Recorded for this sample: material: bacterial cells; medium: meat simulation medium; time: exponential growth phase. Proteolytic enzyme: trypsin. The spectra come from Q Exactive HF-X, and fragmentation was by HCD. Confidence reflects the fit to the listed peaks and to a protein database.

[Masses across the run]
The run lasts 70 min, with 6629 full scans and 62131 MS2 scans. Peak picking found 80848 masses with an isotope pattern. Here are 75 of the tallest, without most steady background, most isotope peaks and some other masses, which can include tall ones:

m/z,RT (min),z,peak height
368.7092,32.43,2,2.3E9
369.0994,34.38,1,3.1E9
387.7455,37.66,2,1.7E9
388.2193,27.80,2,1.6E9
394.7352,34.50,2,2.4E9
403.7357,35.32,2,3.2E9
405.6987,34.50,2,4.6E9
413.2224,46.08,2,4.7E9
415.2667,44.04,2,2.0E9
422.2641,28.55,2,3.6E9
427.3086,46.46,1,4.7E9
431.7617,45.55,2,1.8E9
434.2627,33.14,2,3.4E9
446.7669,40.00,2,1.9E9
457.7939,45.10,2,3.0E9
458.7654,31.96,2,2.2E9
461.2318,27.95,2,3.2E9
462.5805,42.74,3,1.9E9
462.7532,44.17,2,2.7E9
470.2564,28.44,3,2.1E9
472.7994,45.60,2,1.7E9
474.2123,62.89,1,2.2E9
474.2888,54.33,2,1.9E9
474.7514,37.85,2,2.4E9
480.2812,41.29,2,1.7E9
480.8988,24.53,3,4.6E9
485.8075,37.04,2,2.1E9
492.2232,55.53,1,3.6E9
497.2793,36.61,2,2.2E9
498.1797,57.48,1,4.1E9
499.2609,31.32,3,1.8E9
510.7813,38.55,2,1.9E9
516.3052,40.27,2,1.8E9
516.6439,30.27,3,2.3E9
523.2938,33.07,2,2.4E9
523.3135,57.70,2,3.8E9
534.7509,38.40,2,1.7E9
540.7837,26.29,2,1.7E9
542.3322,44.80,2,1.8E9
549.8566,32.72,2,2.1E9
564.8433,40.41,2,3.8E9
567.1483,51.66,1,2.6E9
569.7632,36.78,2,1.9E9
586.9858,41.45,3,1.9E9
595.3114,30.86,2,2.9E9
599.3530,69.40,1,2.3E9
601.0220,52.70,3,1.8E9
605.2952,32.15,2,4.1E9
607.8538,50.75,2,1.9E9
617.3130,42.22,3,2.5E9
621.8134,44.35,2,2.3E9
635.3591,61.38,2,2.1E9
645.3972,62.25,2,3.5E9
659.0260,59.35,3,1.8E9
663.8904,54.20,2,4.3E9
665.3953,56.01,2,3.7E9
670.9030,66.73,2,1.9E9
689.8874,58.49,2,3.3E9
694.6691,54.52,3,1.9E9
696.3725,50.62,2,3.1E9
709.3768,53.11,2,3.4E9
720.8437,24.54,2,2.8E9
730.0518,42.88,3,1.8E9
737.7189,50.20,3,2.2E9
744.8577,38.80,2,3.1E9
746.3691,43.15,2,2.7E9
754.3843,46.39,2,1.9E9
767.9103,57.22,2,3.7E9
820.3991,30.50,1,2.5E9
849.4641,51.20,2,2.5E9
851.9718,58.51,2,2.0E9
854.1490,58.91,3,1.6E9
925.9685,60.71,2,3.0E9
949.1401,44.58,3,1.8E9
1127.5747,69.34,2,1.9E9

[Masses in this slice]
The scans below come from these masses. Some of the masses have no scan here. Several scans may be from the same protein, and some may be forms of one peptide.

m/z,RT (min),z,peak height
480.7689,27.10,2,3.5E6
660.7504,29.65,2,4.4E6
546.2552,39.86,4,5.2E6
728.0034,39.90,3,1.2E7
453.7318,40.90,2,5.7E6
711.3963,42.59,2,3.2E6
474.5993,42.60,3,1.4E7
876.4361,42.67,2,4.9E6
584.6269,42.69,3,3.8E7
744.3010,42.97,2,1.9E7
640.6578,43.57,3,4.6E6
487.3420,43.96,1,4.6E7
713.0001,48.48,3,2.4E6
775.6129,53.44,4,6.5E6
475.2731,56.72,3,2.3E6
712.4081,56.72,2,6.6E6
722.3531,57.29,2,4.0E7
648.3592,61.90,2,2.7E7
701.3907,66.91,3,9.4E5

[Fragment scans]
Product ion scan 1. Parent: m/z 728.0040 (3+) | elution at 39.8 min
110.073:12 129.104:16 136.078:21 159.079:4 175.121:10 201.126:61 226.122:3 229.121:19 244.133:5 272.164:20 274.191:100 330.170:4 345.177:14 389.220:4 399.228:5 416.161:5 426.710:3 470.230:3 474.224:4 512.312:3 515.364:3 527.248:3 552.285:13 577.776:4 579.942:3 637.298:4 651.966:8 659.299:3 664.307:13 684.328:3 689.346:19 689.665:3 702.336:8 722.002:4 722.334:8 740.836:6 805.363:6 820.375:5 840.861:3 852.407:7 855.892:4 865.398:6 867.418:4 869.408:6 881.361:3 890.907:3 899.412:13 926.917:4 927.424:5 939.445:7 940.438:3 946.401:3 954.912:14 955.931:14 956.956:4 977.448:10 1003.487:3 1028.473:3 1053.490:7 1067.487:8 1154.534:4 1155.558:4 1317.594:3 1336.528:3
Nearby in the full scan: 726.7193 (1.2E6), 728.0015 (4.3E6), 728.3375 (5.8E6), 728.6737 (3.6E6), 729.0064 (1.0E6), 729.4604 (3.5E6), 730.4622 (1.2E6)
Fragment ions: 110.073 is H immonium; 136.078 is Y immonium; 175.121 is y1; 201.126 is a2; 229.121 is b2; 244.133 is int DK; 274.191 is y2; 330.170 is b3; 345.177 is y5++; 389.220 is y3; 416.161 is int HYD; 426.710 is y6++; 470.230 is y7++; 474.224 is int TDKE; 527.248 is y8++; 552.285 is y4; 577.776 is y9++; 651.966 is y15+++; 659.299 is y10++; 684.328 is b6-H2O; 689.346 is y5; 689.665 is y16+++; 702.336 is b6; 722.002 is precursor-H2O+++; 722.334 is precursor-NH3+++; 740.836 is y11++; 805.363 is y12++; 852.407 is y6; 865.398 is b7; 869.408 is y13++; 926.917 is y14++; 927.424 is y14++ isotope; 939.445 is y7; 946.401 is b15-NH3++; 954.912 is b15++; 977.448 is y15++; 1028.473 is b8; 1053.490 is y8; 1154.534 is y9; 1317.594 is y10
First choice: DITDKEYYTNSYHYDVR
Est. probability: 99%
Lower-ranked matches: none
From: Anaerobic ribonucleoside-triphosphate reductase (nrdD, A0AAW9K2U6)

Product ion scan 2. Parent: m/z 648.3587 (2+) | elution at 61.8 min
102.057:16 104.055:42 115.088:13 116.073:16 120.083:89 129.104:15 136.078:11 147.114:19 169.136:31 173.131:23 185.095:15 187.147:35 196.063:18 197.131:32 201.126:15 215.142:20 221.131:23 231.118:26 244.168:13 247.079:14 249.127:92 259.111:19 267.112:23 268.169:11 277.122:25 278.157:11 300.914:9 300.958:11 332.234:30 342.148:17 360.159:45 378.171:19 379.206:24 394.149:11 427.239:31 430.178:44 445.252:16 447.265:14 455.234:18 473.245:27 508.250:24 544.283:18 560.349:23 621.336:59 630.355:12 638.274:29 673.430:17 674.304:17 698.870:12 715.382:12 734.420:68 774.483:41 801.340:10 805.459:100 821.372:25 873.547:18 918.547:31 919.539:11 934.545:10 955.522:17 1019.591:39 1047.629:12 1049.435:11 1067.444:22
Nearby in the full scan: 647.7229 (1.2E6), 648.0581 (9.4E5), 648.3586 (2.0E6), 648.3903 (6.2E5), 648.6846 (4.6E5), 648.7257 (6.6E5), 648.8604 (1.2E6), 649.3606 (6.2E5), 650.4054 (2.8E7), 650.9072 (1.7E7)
Fragment ions: 102.057 is a1; 104.055 is M immonium; 120.083 is F immonium; 129.104 is y1-H2O; 147.114 is y1; 187.147 is int TL-CO; 197.131 is int TL-H2O; 215.142 is int TL; 249.127 is a2; 259.111 is b2-H2O; 277.122 is b2; 278.157 is y2; 360.159 is b3-H2O; 378.171 is b3; 379.206 is y3; 473.245 is b4-H2O; 508.250 is y4; 544.283 is b5-H2O; 621.336 is y5; 734.420 is y6; 805.459 is y7; 918.547 is y8; 1019.591 is y9
First choice: EFTLAILETMK
Est. probability: 99%
Lower-ranked matches: none
From: Anaerobic ribonucleoside-triphosphate reductase (nrdD, A0AAW9K2U6)

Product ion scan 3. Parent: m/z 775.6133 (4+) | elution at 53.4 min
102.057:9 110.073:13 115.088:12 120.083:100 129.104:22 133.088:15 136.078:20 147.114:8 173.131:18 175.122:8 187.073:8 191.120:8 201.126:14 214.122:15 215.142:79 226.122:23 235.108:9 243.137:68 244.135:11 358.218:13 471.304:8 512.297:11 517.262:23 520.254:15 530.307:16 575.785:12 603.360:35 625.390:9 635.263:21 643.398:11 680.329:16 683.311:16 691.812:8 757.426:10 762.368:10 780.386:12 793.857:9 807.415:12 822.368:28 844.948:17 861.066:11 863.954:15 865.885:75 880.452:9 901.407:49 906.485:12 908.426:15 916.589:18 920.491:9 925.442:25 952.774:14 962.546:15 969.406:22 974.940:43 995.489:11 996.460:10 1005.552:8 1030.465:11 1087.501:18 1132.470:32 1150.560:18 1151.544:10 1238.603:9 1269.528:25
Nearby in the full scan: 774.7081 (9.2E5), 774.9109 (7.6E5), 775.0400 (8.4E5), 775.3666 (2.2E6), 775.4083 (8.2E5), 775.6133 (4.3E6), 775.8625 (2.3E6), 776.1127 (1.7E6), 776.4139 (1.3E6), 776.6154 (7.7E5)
Fragment ions: 102.057 is E immonium; 110.073 is H immonium; 120.083 is F immonium; 136.078 is Y immonium; 175.122 is y1; 215.142 is a2; 226.122 is int PQ; 243.137 is b2; 517.262 is y4; 575.785 is b9++; 635.263 is y9++; 680.329 is y5; 691.812 is y10++; 793.857 is y12++; 822.368 is y13++; 865.885 is y14++; 901.407 is y15++; 925.442 is b7; 952.774 is y23+++; 969.406 is y7; 974.940 is y16++; 1030.465 is y17-NH3++; 1087.501 is y18++; 1132.470 is y8; 1150.560 is b9; 1269.528 is y9
First choice: LEFEKDYPQFASGGFIHYC[+57.0215]EYPNMR as its M+1 isotope
Est. probability: 99%
Lower-ranked matches: none
From: Anaerobic ribonucleoside-triphosphate reductase (nrdD, A0AAW9K2U6)

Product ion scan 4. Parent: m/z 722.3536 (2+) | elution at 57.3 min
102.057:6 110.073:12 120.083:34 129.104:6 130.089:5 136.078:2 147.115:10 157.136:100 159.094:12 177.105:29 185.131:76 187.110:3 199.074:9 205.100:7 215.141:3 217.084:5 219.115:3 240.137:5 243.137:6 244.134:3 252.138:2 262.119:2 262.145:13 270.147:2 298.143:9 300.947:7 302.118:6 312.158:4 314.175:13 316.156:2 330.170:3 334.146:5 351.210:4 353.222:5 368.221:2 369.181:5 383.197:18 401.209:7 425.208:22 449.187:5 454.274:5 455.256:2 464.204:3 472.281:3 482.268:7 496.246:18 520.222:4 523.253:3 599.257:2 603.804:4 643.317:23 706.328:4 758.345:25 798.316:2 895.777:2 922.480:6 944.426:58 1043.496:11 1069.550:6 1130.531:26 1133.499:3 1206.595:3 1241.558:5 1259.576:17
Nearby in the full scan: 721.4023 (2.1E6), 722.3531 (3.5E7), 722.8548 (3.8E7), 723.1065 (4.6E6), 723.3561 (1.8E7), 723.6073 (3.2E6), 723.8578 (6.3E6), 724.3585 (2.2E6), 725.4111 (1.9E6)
Fragment ions: 102.057 is E immonium; 120.083 is F immonium; 129.104 is y1-H2O; 130.089 is y1-NH3; 136.078 is Y immonium; 147.115 is y1; 157.136 is a2; 159.094 is W immonium; 185.131 is b2; 187.110 is int SV; 199.074 is int ES-H2O; 215.141 is int LE-CO; 217.084 is int ES; 219.115 is int FA; 243.137 is int LE; 244.134 is y2-H2O; 262.145 is y2; 298.143 is int ESV-H2O; 302.118 is int WD; 312.158 is int LES-H2O; 314.175 is b3; 316.156 is int ESV; 330.170 is int LES; 334.146 is int DFA; 383.197 is b4-H2O; 401.209 is b4; 425.208 is y3; 449.187 is int WDF; 464.204 is y7-NH3++; 482.268 is b5-H2O; 496.246 is y4; 520.222 is int WDFA; 643.317 is y5; 758.345 is y6; 944.426 is y7; 1043.496 is y8; 1130.531 is y9; 1241.558 is y10-H2O; 1259.576 is y10
First choice: ALESVWDFAYDK
Est. probability: 99%
Lower-ranked matches: none
From: Anaerobic ribonucleoside-triphosphate reductase (nrdD, A0AAW9K2U6)

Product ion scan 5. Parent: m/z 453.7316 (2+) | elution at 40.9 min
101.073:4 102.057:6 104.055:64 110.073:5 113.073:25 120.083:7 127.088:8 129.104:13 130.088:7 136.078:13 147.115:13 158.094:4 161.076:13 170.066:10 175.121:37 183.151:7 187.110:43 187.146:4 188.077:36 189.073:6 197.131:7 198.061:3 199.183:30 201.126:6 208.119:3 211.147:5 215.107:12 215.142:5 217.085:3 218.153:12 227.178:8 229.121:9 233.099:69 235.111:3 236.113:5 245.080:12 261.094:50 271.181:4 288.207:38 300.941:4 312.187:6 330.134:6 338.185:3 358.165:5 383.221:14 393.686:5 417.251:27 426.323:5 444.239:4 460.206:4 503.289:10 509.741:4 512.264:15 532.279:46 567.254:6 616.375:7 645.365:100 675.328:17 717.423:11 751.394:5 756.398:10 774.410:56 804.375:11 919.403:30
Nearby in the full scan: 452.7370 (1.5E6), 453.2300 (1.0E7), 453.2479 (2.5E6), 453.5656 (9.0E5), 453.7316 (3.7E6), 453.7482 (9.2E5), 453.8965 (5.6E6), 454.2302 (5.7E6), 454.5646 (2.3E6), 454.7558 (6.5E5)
Fragment ions: none
First choice: unidentified

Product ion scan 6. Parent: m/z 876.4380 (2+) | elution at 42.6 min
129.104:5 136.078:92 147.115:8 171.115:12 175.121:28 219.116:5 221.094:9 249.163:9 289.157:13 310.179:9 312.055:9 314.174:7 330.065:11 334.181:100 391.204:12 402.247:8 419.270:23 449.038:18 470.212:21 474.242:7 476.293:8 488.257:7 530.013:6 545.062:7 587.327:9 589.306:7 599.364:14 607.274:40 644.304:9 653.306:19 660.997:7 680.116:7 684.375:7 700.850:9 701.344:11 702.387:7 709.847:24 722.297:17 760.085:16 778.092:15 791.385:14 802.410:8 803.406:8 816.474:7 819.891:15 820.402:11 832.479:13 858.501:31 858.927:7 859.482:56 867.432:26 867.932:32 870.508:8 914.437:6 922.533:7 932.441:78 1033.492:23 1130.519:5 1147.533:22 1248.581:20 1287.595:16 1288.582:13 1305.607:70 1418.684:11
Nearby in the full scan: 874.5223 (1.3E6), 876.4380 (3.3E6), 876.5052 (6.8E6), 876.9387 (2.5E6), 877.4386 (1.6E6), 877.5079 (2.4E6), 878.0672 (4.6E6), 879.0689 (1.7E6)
Fragment ions: 129.104 is y1-H2O; 136.078 is Y immonium; 147.115 is y1; 171.115 is b2; 221.094 is int GY; 310.179 is y2; 334.181 is b3; 391.204 is int GYLG; 470.212 is y3; 587.327 is b6-H2O; 607.274 is y4; 644.304 is y11-H2O++; 653.306 is y11++; 700.850 is y12-H2O++; 701.344 is y12-NH3++; 709.847 is y12++; 722.297 is y5; 791.385 is y13++; 802.410 is b8-H2O; 803.406 is b8-NH3; 819.891 is y14++; 867.432 is precursor-H2O++; 867.932 is precursor-NH3++; 914.437 is y7-H2O; 932.441 is y7; 1033.492 is y8; 1130.519 is y9-NH3; 1147.533 is y9; 1248.581 is y10; 1287.595 is y11-H2O; 1288.582 is y11-NH3; 1305.607 is y11; 1418.684 is y12
First choice: IGYLGTNTPIDHC[+57.0215]YK
Est. probability: 99%
Lower-ranked matches: none
From: Anaerobic ribonucleoside-triphosphate reductase (nrdD, A0AAW9K2U6)

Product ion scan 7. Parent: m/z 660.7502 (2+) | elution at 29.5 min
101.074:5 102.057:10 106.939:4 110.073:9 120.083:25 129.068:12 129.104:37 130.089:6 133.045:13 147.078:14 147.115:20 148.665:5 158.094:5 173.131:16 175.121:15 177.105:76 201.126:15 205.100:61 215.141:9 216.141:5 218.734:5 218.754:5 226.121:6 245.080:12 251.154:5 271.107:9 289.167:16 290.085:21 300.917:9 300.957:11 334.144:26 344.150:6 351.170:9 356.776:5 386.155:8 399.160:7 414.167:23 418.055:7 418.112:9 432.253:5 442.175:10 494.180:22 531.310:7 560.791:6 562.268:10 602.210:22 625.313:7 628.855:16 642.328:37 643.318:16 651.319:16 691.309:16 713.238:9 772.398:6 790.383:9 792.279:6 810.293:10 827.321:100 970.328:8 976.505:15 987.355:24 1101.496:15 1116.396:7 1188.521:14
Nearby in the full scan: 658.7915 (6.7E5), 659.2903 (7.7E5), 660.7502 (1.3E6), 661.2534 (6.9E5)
Fragment ions: 101.074 is Q immonium; 102.057 is E immonium; 110.073 is H immonium; 120.083 is F immonium; 133.045 is C(cam) immonium; 177.105 is a2; 205.100 is b2; 226.121 is int PQ; 271.107 is y2; 290.085 is int EC[+57.0215]; 334.144 is b3; 386.155 is int C[+57.0215]PQ; 414.167 is y7++; 442.175 is y4; 494.180 is b4; 602.210 is y5; 713.238 is y6-NH3; 810.293 is y7-NH3; 827.321 is y7; 970.328 is y8-NH3; 987.355 is y8; 1116.396 is y9
First choice: GFEC[+57.0215]PQC[+57.0215]GNHD
Est. probability: 99%
Lower-ranked matches: none
From: Anaerobic ribonucleoside-triphosphate reductase (nrdD, A0AAW9K2U6)

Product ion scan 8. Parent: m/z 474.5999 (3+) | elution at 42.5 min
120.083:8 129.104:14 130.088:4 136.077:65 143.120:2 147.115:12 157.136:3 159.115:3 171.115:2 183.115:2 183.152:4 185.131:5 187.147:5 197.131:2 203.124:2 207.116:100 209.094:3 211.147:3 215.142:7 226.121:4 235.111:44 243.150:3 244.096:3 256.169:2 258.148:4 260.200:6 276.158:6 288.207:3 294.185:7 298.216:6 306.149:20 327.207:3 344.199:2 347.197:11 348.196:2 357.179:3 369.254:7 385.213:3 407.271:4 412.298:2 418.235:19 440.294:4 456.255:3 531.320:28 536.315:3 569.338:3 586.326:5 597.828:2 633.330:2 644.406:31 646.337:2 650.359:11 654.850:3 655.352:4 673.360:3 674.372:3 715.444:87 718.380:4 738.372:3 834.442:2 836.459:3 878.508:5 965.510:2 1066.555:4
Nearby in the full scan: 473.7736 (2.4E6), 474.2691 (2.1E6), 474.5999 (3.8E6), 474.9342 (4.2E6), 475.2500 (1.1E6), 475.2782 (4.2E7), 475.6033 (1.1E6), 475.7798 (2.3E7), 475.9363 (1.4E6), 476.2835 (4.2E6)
Fragment ions: 120.083 is F immonium; 129.104 is y1-H2O; 130.088 is y1-NH3; 147.115 is y1; 294.185 is y2; 407.271 is y3; 536.315 is y4; 586.326 is b5; 597.828 is y10++; 633.330 is y5-NH3; 646.337 is y11-NH3++; 650.359 is y5; 654.850 is y11++; 655.352 is b6-H2O; 673.360 is b6; 836.459 is y7; 965.510 is y8; 1066.555 is y9
First choice: LNKTESVNELFK
Est. probability: 90%
Lower-ranked matches: none
From: Anaerobic ribonucleoside-triphosphate reductase (nrdD, A0AAW9K2U6)
Likely also present: AYALLAAEK [z=2] - 235.111 is b2; 276.158 is y2; 306.149 is b3; 347.197 is y3; 418.235 is y4; 531.320 is y5; 644.406 is y6; 715.444 is y7; 878.508 is y8

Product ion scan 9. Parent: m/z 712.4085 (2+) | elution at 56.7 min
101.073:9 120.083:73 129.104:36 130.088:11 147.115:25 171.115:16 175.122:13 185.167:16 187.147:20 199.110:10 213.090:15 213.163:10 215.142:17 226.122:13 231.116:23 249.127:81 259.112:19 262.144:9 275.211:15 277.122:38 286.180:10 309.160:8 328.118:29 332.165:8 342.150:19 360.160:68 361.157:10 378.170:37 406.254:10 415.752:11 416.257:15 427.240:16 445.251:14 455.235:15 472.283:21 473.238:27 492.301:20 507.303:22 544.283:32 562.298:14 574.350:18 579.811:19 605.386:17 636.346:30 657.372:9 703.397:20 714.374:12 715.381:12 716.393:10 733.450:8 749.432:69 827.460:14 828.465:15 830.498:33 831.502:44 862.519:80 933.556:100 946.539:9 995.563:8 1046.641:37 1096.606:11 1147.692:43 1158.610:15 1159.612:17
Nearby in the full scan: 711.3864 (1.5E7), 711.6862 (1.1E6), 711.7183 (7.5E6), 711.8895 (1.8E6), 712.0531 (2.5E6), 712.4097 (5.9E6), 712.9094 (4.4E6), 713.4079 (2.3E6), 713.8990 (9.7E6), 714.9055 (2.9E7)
Compared with scan 2, this peptide measures about 128.10 Da heavier. The peaks in common include that scan's b2, b3 and y1. Moved by the same mass: that scan's y2 to 406.254 (y3 here), y3 to 507.303 (y4 here), y4 to 636.346 (y5 here), y5 to 749.432 (y6 here), y6 to 862.519 (y7 here).
Fragment ions: 120.083 is F immonium; 129.104 is y1-H2O; 130.088 is y1-NH3; 147.115 is y1; 187.147 is int TL-CO; 215.142 is int TL; 249.127 is a2; 259.112 is b2-H2O; 275.211 is y2; 277.122 is b2; 286.180 is int TLA; 360.160 is b3-H2O; 378.170 is b3; 406.254 is y3; 507.303 is y4; 544.283 is b5-H2O; 562.298 is b5; 574.350 is y10++; 636.346 is y5; 657.372 is b6-H2O; 703.397 is precursor-H2O++; 749.432 is y6; 862.519 is y7; 933.556 is y8; 1046.641 is y9; 1147.692 is y10
First choice: EFTLAILETMKK
Est. probability: 99%
Lower-ranked matches: none
From: Anaerobic ribonucleoside-triphosphate reductase (nrdD, A0AAW9K2U6)

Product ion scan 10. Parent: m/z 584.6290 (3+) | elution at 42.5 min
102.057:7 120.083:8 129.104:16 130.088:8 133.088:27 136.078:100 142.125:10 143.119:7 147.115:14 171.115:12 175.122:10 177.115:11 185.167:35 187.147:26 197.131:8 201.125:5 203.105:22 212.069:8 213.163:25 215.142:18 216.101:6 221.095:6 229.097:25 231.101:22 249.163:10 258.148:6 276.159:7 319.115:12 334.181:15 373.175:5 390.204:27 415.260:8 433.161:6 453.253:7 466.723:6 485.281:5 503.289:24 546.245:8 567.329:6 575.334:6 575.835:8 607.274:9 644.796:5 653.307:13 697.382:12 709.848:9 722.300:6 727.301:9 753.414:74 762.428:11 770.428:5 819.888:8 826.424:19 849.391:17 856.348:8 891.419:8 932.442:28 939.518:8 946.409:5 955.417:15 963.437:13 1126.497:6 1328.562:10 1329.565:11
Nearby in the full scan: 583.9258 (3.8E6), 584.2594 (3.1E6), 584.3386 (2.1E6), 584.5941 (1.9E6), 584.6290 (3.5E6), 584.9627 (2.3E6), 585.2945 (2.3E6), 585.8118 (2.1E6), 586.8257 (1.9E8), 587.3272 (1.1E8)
Same neutral mass as scan 6, in a different charge state and at about the same time. Recurring here: that scan's b3, y1, y4, y5, y7, y11++, y12++ and y14++.
Fragment ions: 129.104 is y1-H2O; 130.088 is y1-NH3; 136.078 is Y immonium; 143.119 is a2; 147.115 is y1; 171.115 is b2; 334.181 is b3; 466.723 is y7++; 607.274 is y4; 644.796 is y11-NH3++; 653.307 is y11++; 709.848 is y12++; 722.300 is y5; 819.888 is y14++; 932.442 is y7
First choice: IGYLGTNTPIDHC[+57.0215]YK
Est. probability: 99%
Lower-ranked matches: none
From: Anaerobic ribonucleoside-triphosphate reductase (nrdD, A0AAW9K2U6)

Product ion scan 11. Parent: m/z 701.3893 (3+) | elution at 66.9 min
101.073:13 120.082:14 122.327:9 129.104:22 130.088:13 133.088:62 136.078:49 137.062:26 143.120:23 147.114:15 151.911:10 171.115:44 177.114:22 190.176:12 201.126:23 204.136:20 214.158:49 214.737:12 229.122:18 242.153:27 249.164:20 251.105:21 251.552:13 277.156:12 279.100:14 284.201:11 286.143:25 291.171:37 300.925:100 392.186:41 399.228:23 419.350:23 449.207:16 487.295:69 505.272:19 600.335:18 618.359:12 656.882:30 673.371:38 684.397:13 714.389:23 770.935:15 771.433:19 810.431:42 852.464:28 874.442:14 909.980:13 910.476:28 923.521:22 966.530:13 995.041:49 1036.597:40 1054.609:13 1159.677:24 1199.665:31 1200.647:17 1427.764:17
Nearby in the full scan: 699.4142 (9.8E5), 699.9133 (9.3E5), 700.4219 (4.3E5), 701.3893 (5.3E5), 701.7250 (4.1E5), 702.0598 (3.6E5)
Fragment ions: 129.104 is y1-H2O; 130.088 is y1-NH3; 136.078 is Y immonium; 143.120 is a2; 147.114 is y1; 171.115 is b2; 201.126 is int LD-CO; 204.136 is y2; 229.122 is int LD; 249.164 is int YL-CO; 251.105 is int DY-CO; 277.156 is int YL; 279.100 is int DY; 284.201 is b3; 286.143 is int GLD; 392.186 is int LDY; 399.228 is b4; 449.207 is int GLDY; 487.295 is y5; 505.272 is int LDYL; 600.335 is y10++; 656.882 is y11++; 673.371 is y6; 714.389 is y12++; 770.935 is y13++; 771.433 is y13++ isotope; 810.431 is y7; 852.464 is y14++; 909.980 is y15++; 910.476 is y15++ isotope; 923.521 is y8; 966.530 is y16++; 995.041 is y17++; 1036.597 is y9; 1199.665 is y10; 1427.764 is y12
First choice: LGLDYLDLYLIHWP[+15.9949]VAGK
Est. probability: 35%
Lower-ranked matches: LGLDYLDLYLIHW[+15.9949]PVAGK 20%
Localization is not certain.
From: Aldo/keto reductase (RAK27_12590, A0AAW9KBF8), if the peptide is right

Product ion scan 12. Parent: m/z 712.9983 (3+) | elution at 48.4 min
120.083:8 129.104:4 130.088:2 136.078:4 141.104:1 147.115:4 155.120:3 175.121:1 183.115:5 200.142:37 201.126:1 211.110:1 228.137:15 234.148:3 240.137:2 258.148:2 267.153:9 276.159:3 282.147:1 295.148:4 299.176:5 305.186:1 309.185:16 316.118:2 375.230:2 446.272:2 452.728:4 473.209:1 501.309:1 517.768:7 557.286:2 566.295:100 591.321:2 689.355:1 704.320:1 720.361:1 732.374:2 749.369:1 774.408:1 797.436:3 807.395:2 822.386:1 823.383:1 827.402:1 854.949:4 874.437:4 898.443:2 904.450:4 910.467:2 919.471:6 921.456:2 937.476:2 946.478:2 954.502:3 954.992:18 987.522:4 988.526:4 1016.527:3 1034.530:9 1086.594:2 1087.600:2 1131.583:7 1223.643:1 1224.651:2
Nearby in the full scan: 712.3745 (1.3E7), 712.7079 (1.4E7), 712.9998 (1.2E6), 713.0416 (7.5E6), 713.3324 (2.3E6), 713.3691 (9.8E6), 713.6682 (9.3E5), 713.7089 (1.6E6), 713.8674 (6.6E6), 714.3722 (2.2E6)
Fragment ions: 120.083 is F immonium; 136.078 is Y immonium; 175.121 is y1; 452.728 is y8++; 591.321 is y5; 720.361 is y6; 807.395 is y7; 904.450 is y8
First choice: YDYHFSVYGTPSESLTDR
Est. probability: 90%
Lower-ranked matches: none
From: Anaerobic ribonucleoside-triphosphate reductase (nrdD, A0AAW9K2U6)
Likely also present: NLAEDLQQHVIGQNEAVEK [z=3] - 147.115 is y1; 228.137 is b2; 276.159 is y2; 299.176 is b3; 375.230 is y3; 689.355 is y6; 874.437 is y8; 987.522 is y9; 1086.594 is y10

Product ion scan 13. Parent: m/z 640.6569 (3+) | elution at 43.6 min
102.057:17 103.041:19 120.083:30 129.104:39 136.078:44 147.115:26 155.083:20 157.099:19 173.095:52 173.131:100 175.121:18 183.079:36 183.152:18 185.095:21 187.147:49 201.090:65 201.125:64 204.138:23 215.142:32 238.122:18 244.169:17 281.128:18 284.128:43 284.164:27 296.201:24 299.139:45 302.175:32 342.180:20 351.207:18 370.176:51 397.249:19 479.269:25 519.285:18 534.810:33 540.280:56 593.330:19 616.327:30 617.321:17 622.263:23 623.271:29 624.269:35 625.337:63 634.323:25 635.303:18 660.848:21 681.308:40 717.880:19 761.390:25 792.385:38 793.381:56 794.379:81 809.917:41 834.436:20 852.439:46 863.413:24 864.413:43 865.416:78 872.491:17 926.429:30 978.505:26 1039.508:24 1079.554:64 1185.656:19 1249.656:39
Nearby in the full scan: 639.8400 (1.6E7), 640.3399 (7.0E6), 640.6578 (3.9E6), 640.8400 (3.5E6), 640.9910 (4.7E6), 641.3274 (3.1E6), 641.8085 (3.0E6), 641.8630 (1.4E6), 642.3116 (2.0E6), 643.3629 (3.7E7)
Fragment ions: 102.057 is a1; 120.083 is F immonium; 129.104 is y1-H2O; 136.078 is Y immonium; 147.115 is y1; 173.095 is a2; 183.079 is b2-H2O; 201.090 is b2; 204.138 is y2; 281.128 is int PSN-H2O; 284.128 is b3-H2O; 299.139 is int PSN; 351.207 is y3; 370.176 is int PSNA; 479.269 is y5; 540.280 is y15+++; 593.330 is y11-CH4SO++; 616.327 is y6; 625.337 is y11++; 660.848 is y12++; 717.880 is y13++; 761.390 is y14++; 809.917 is y15++; 864.413 is b9-NH3; 926.429 is y8; 1039.508 is y9; 1185.656 is y11-CH4SO; 1249.656 is y11
First choice: EATPSNAPILYM[+15.9949]HGAFGK
Est. probability: 99%
Lower-ranked matches: none
From: Anaerobic ribonucleoside-triphosphate reductase (nrdD, A0AAW9K2U6)

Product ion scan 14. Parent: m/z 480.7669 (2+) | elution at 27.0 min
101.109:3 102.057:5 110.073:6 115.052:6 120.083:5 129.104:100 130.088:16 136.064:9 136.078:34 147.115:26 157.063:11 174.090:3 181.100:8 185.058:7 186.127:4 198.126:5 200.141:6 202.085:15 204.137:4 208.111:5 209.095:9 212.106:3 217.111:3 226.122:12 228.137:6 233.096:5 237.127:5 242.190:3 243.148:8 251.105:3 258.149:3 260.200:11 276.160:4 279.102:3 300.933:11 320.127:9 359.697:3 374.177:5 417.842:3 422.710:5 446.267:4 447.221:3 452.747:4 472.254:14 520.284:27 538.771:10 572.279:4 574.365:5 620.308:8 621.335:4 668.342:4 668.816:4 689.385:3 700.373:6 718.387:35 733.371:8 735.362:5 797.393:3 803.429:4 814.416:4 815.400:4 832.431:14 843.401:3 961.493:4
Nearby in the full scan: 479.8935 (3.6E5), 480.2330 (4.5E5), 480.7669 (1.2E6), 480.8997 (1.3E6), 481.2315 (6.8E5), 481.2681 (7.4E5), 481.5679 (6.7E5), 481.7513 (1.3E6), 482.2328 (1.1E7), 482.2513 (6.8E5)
Fragment ions: 101.109 is a1; 102.057 is E immonium; 120.083 is F immonium; 129.104 is y1-H2O; 130.088 is y1-NH3; 147.115 is y1; 226.122 is b2-NH3; 243.148 is b2; 258.149 is y2-H2O; 276.160 is y2; 359.697 is y6++; 374.177 is int PFE; 472.254 is precursor-NH3++; 520.284 is y4; 572.279 is int PTPFE; 621.335 is y5; 700.373 is y6-H2O; 718.387 is y6; 797.393 is b7-NH3; 814.416 is b7; 815.400 is y7-NH3; 832.431 is y7
First choice: KNPTPFEK
Est. probability: 99%
Lower-ranked matches: none
From: Anaerobic ribonucleoside-triphosphate reductase (nrdD, A0AAW9K2U6)

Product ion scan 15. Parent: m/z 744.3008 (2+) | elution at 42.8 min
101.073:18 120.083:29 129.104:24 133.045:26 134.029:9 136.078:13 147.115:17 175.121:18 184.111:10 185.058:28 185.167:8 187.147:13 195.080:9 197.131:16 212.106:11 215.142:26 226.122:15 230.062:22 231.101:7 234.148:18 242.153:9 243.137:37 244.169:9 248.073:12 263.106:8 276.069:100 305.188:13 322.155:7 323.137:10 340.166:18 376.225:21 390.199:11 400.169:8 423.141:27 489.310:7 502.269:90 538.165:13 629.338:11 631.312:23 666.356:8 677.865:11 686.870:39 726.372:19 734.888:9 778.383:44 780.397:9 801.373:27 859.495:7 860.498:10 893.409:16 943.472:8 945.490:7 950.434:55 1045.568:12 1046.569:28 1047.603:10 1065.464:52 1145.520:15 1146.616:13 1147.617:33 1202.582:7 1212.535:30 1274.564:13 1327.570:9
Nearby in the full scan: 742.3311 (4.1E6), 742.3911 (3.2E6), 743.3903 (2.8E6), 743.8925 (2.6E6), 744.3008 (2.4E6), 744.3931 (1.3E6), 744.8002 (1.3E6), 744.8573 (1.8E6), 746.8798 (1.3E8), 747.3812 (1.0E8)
Fragment ions: 120.083 is F immonium; 133.045 is a1; 175.121 is y1; 231.101 is int TE; 248.073 is a2; 263.106 is int DF; 276.069 is b2; 423.141 is b3; 502.269 is y4; 538.165 is b4; 631.312 is y5; 778.383 is y6; 893.409 is y7; 950.434 is y8; 1065.464 is y9; 1212.535 is y10; 1327.570 is y11
First choice: C[+57.0215]DFDGDFEPTER
Est. probability: 99%
Lower-ranked matches: none
From: Anaerobic ribonucleoside-triphosphate reductase (nrdD, A0AAW9K2U6)
Likely also present: ITESDYNYINEK [z=2] - 147.115 is y1; 215.142 is b2; 666.356 is y5; 780.397 is y6; 1145.520 is y9; 1274.564 is y10

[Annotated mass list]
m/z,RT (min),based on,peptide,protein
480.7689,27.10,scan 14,KNPTPFEK,nrdD
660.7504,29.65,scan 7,GFEC[+57.0215]PQC[+57.0215]GNHD,nrdD
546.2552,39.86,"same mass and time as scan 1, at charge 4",DITDKEYYTNSYHYDVR,nrdD
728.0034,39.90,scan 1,DITDKEYYTNSYHYDVR,nrdD
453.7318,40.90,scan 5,unknown,-
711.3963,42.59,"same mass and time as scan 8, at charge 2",LNKTESVNELFK,nrdD
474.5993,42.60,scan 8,LNKTESVNELFK,nrdD
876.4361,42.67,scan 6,IGYLGTNTPIDHC[+57.0215]YK,nrdD
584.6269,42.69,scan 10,IGYLGTNTPIDHC[+57.0215]YK,nrdD
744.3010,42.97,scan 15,C[+57.0215]DFDGDFEPTER,nrdD
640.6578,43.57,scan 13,EATPSNAPILYM[+15.9949]HGAFGK,nrdD
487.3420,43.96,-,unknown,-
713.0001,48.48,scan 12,YDYHFSVYGTPSESLTDR,nrdD
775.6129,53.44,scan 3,LEFEKDYPQFASGGFIHYC[+57.0215]EYPNMR as its M+1 isotope,nrdD
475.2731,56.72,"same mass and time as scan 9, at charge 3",EFTLAILETMKK,nrdD
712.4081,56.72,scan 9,EFTLAILETMKK,nrdD
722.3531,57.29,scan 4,ALESVWDFAYDK,nrdD
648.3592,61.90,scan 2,EFTLAILETMK,nrdD
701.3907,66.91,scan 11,LGLDYLDLYLIHWP[+15.9949]VAGK (only a guess),"Aldo/keto reductase (A0AAW9KBF8), if the peptide is right"

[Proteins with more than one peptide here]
- Scans 1, 2, 3, 4, 6, 7, 8, 9, 10, 12, 13, 14 and 15: 12 peptides of Anaerobic ribonucleoside-triphosphate reductase (nrdD, A0AAW9K2U6). These scans cover residues 475-492, 494-505, 538-549, 558-575, 589-638 and 643-692 of its 730 residues.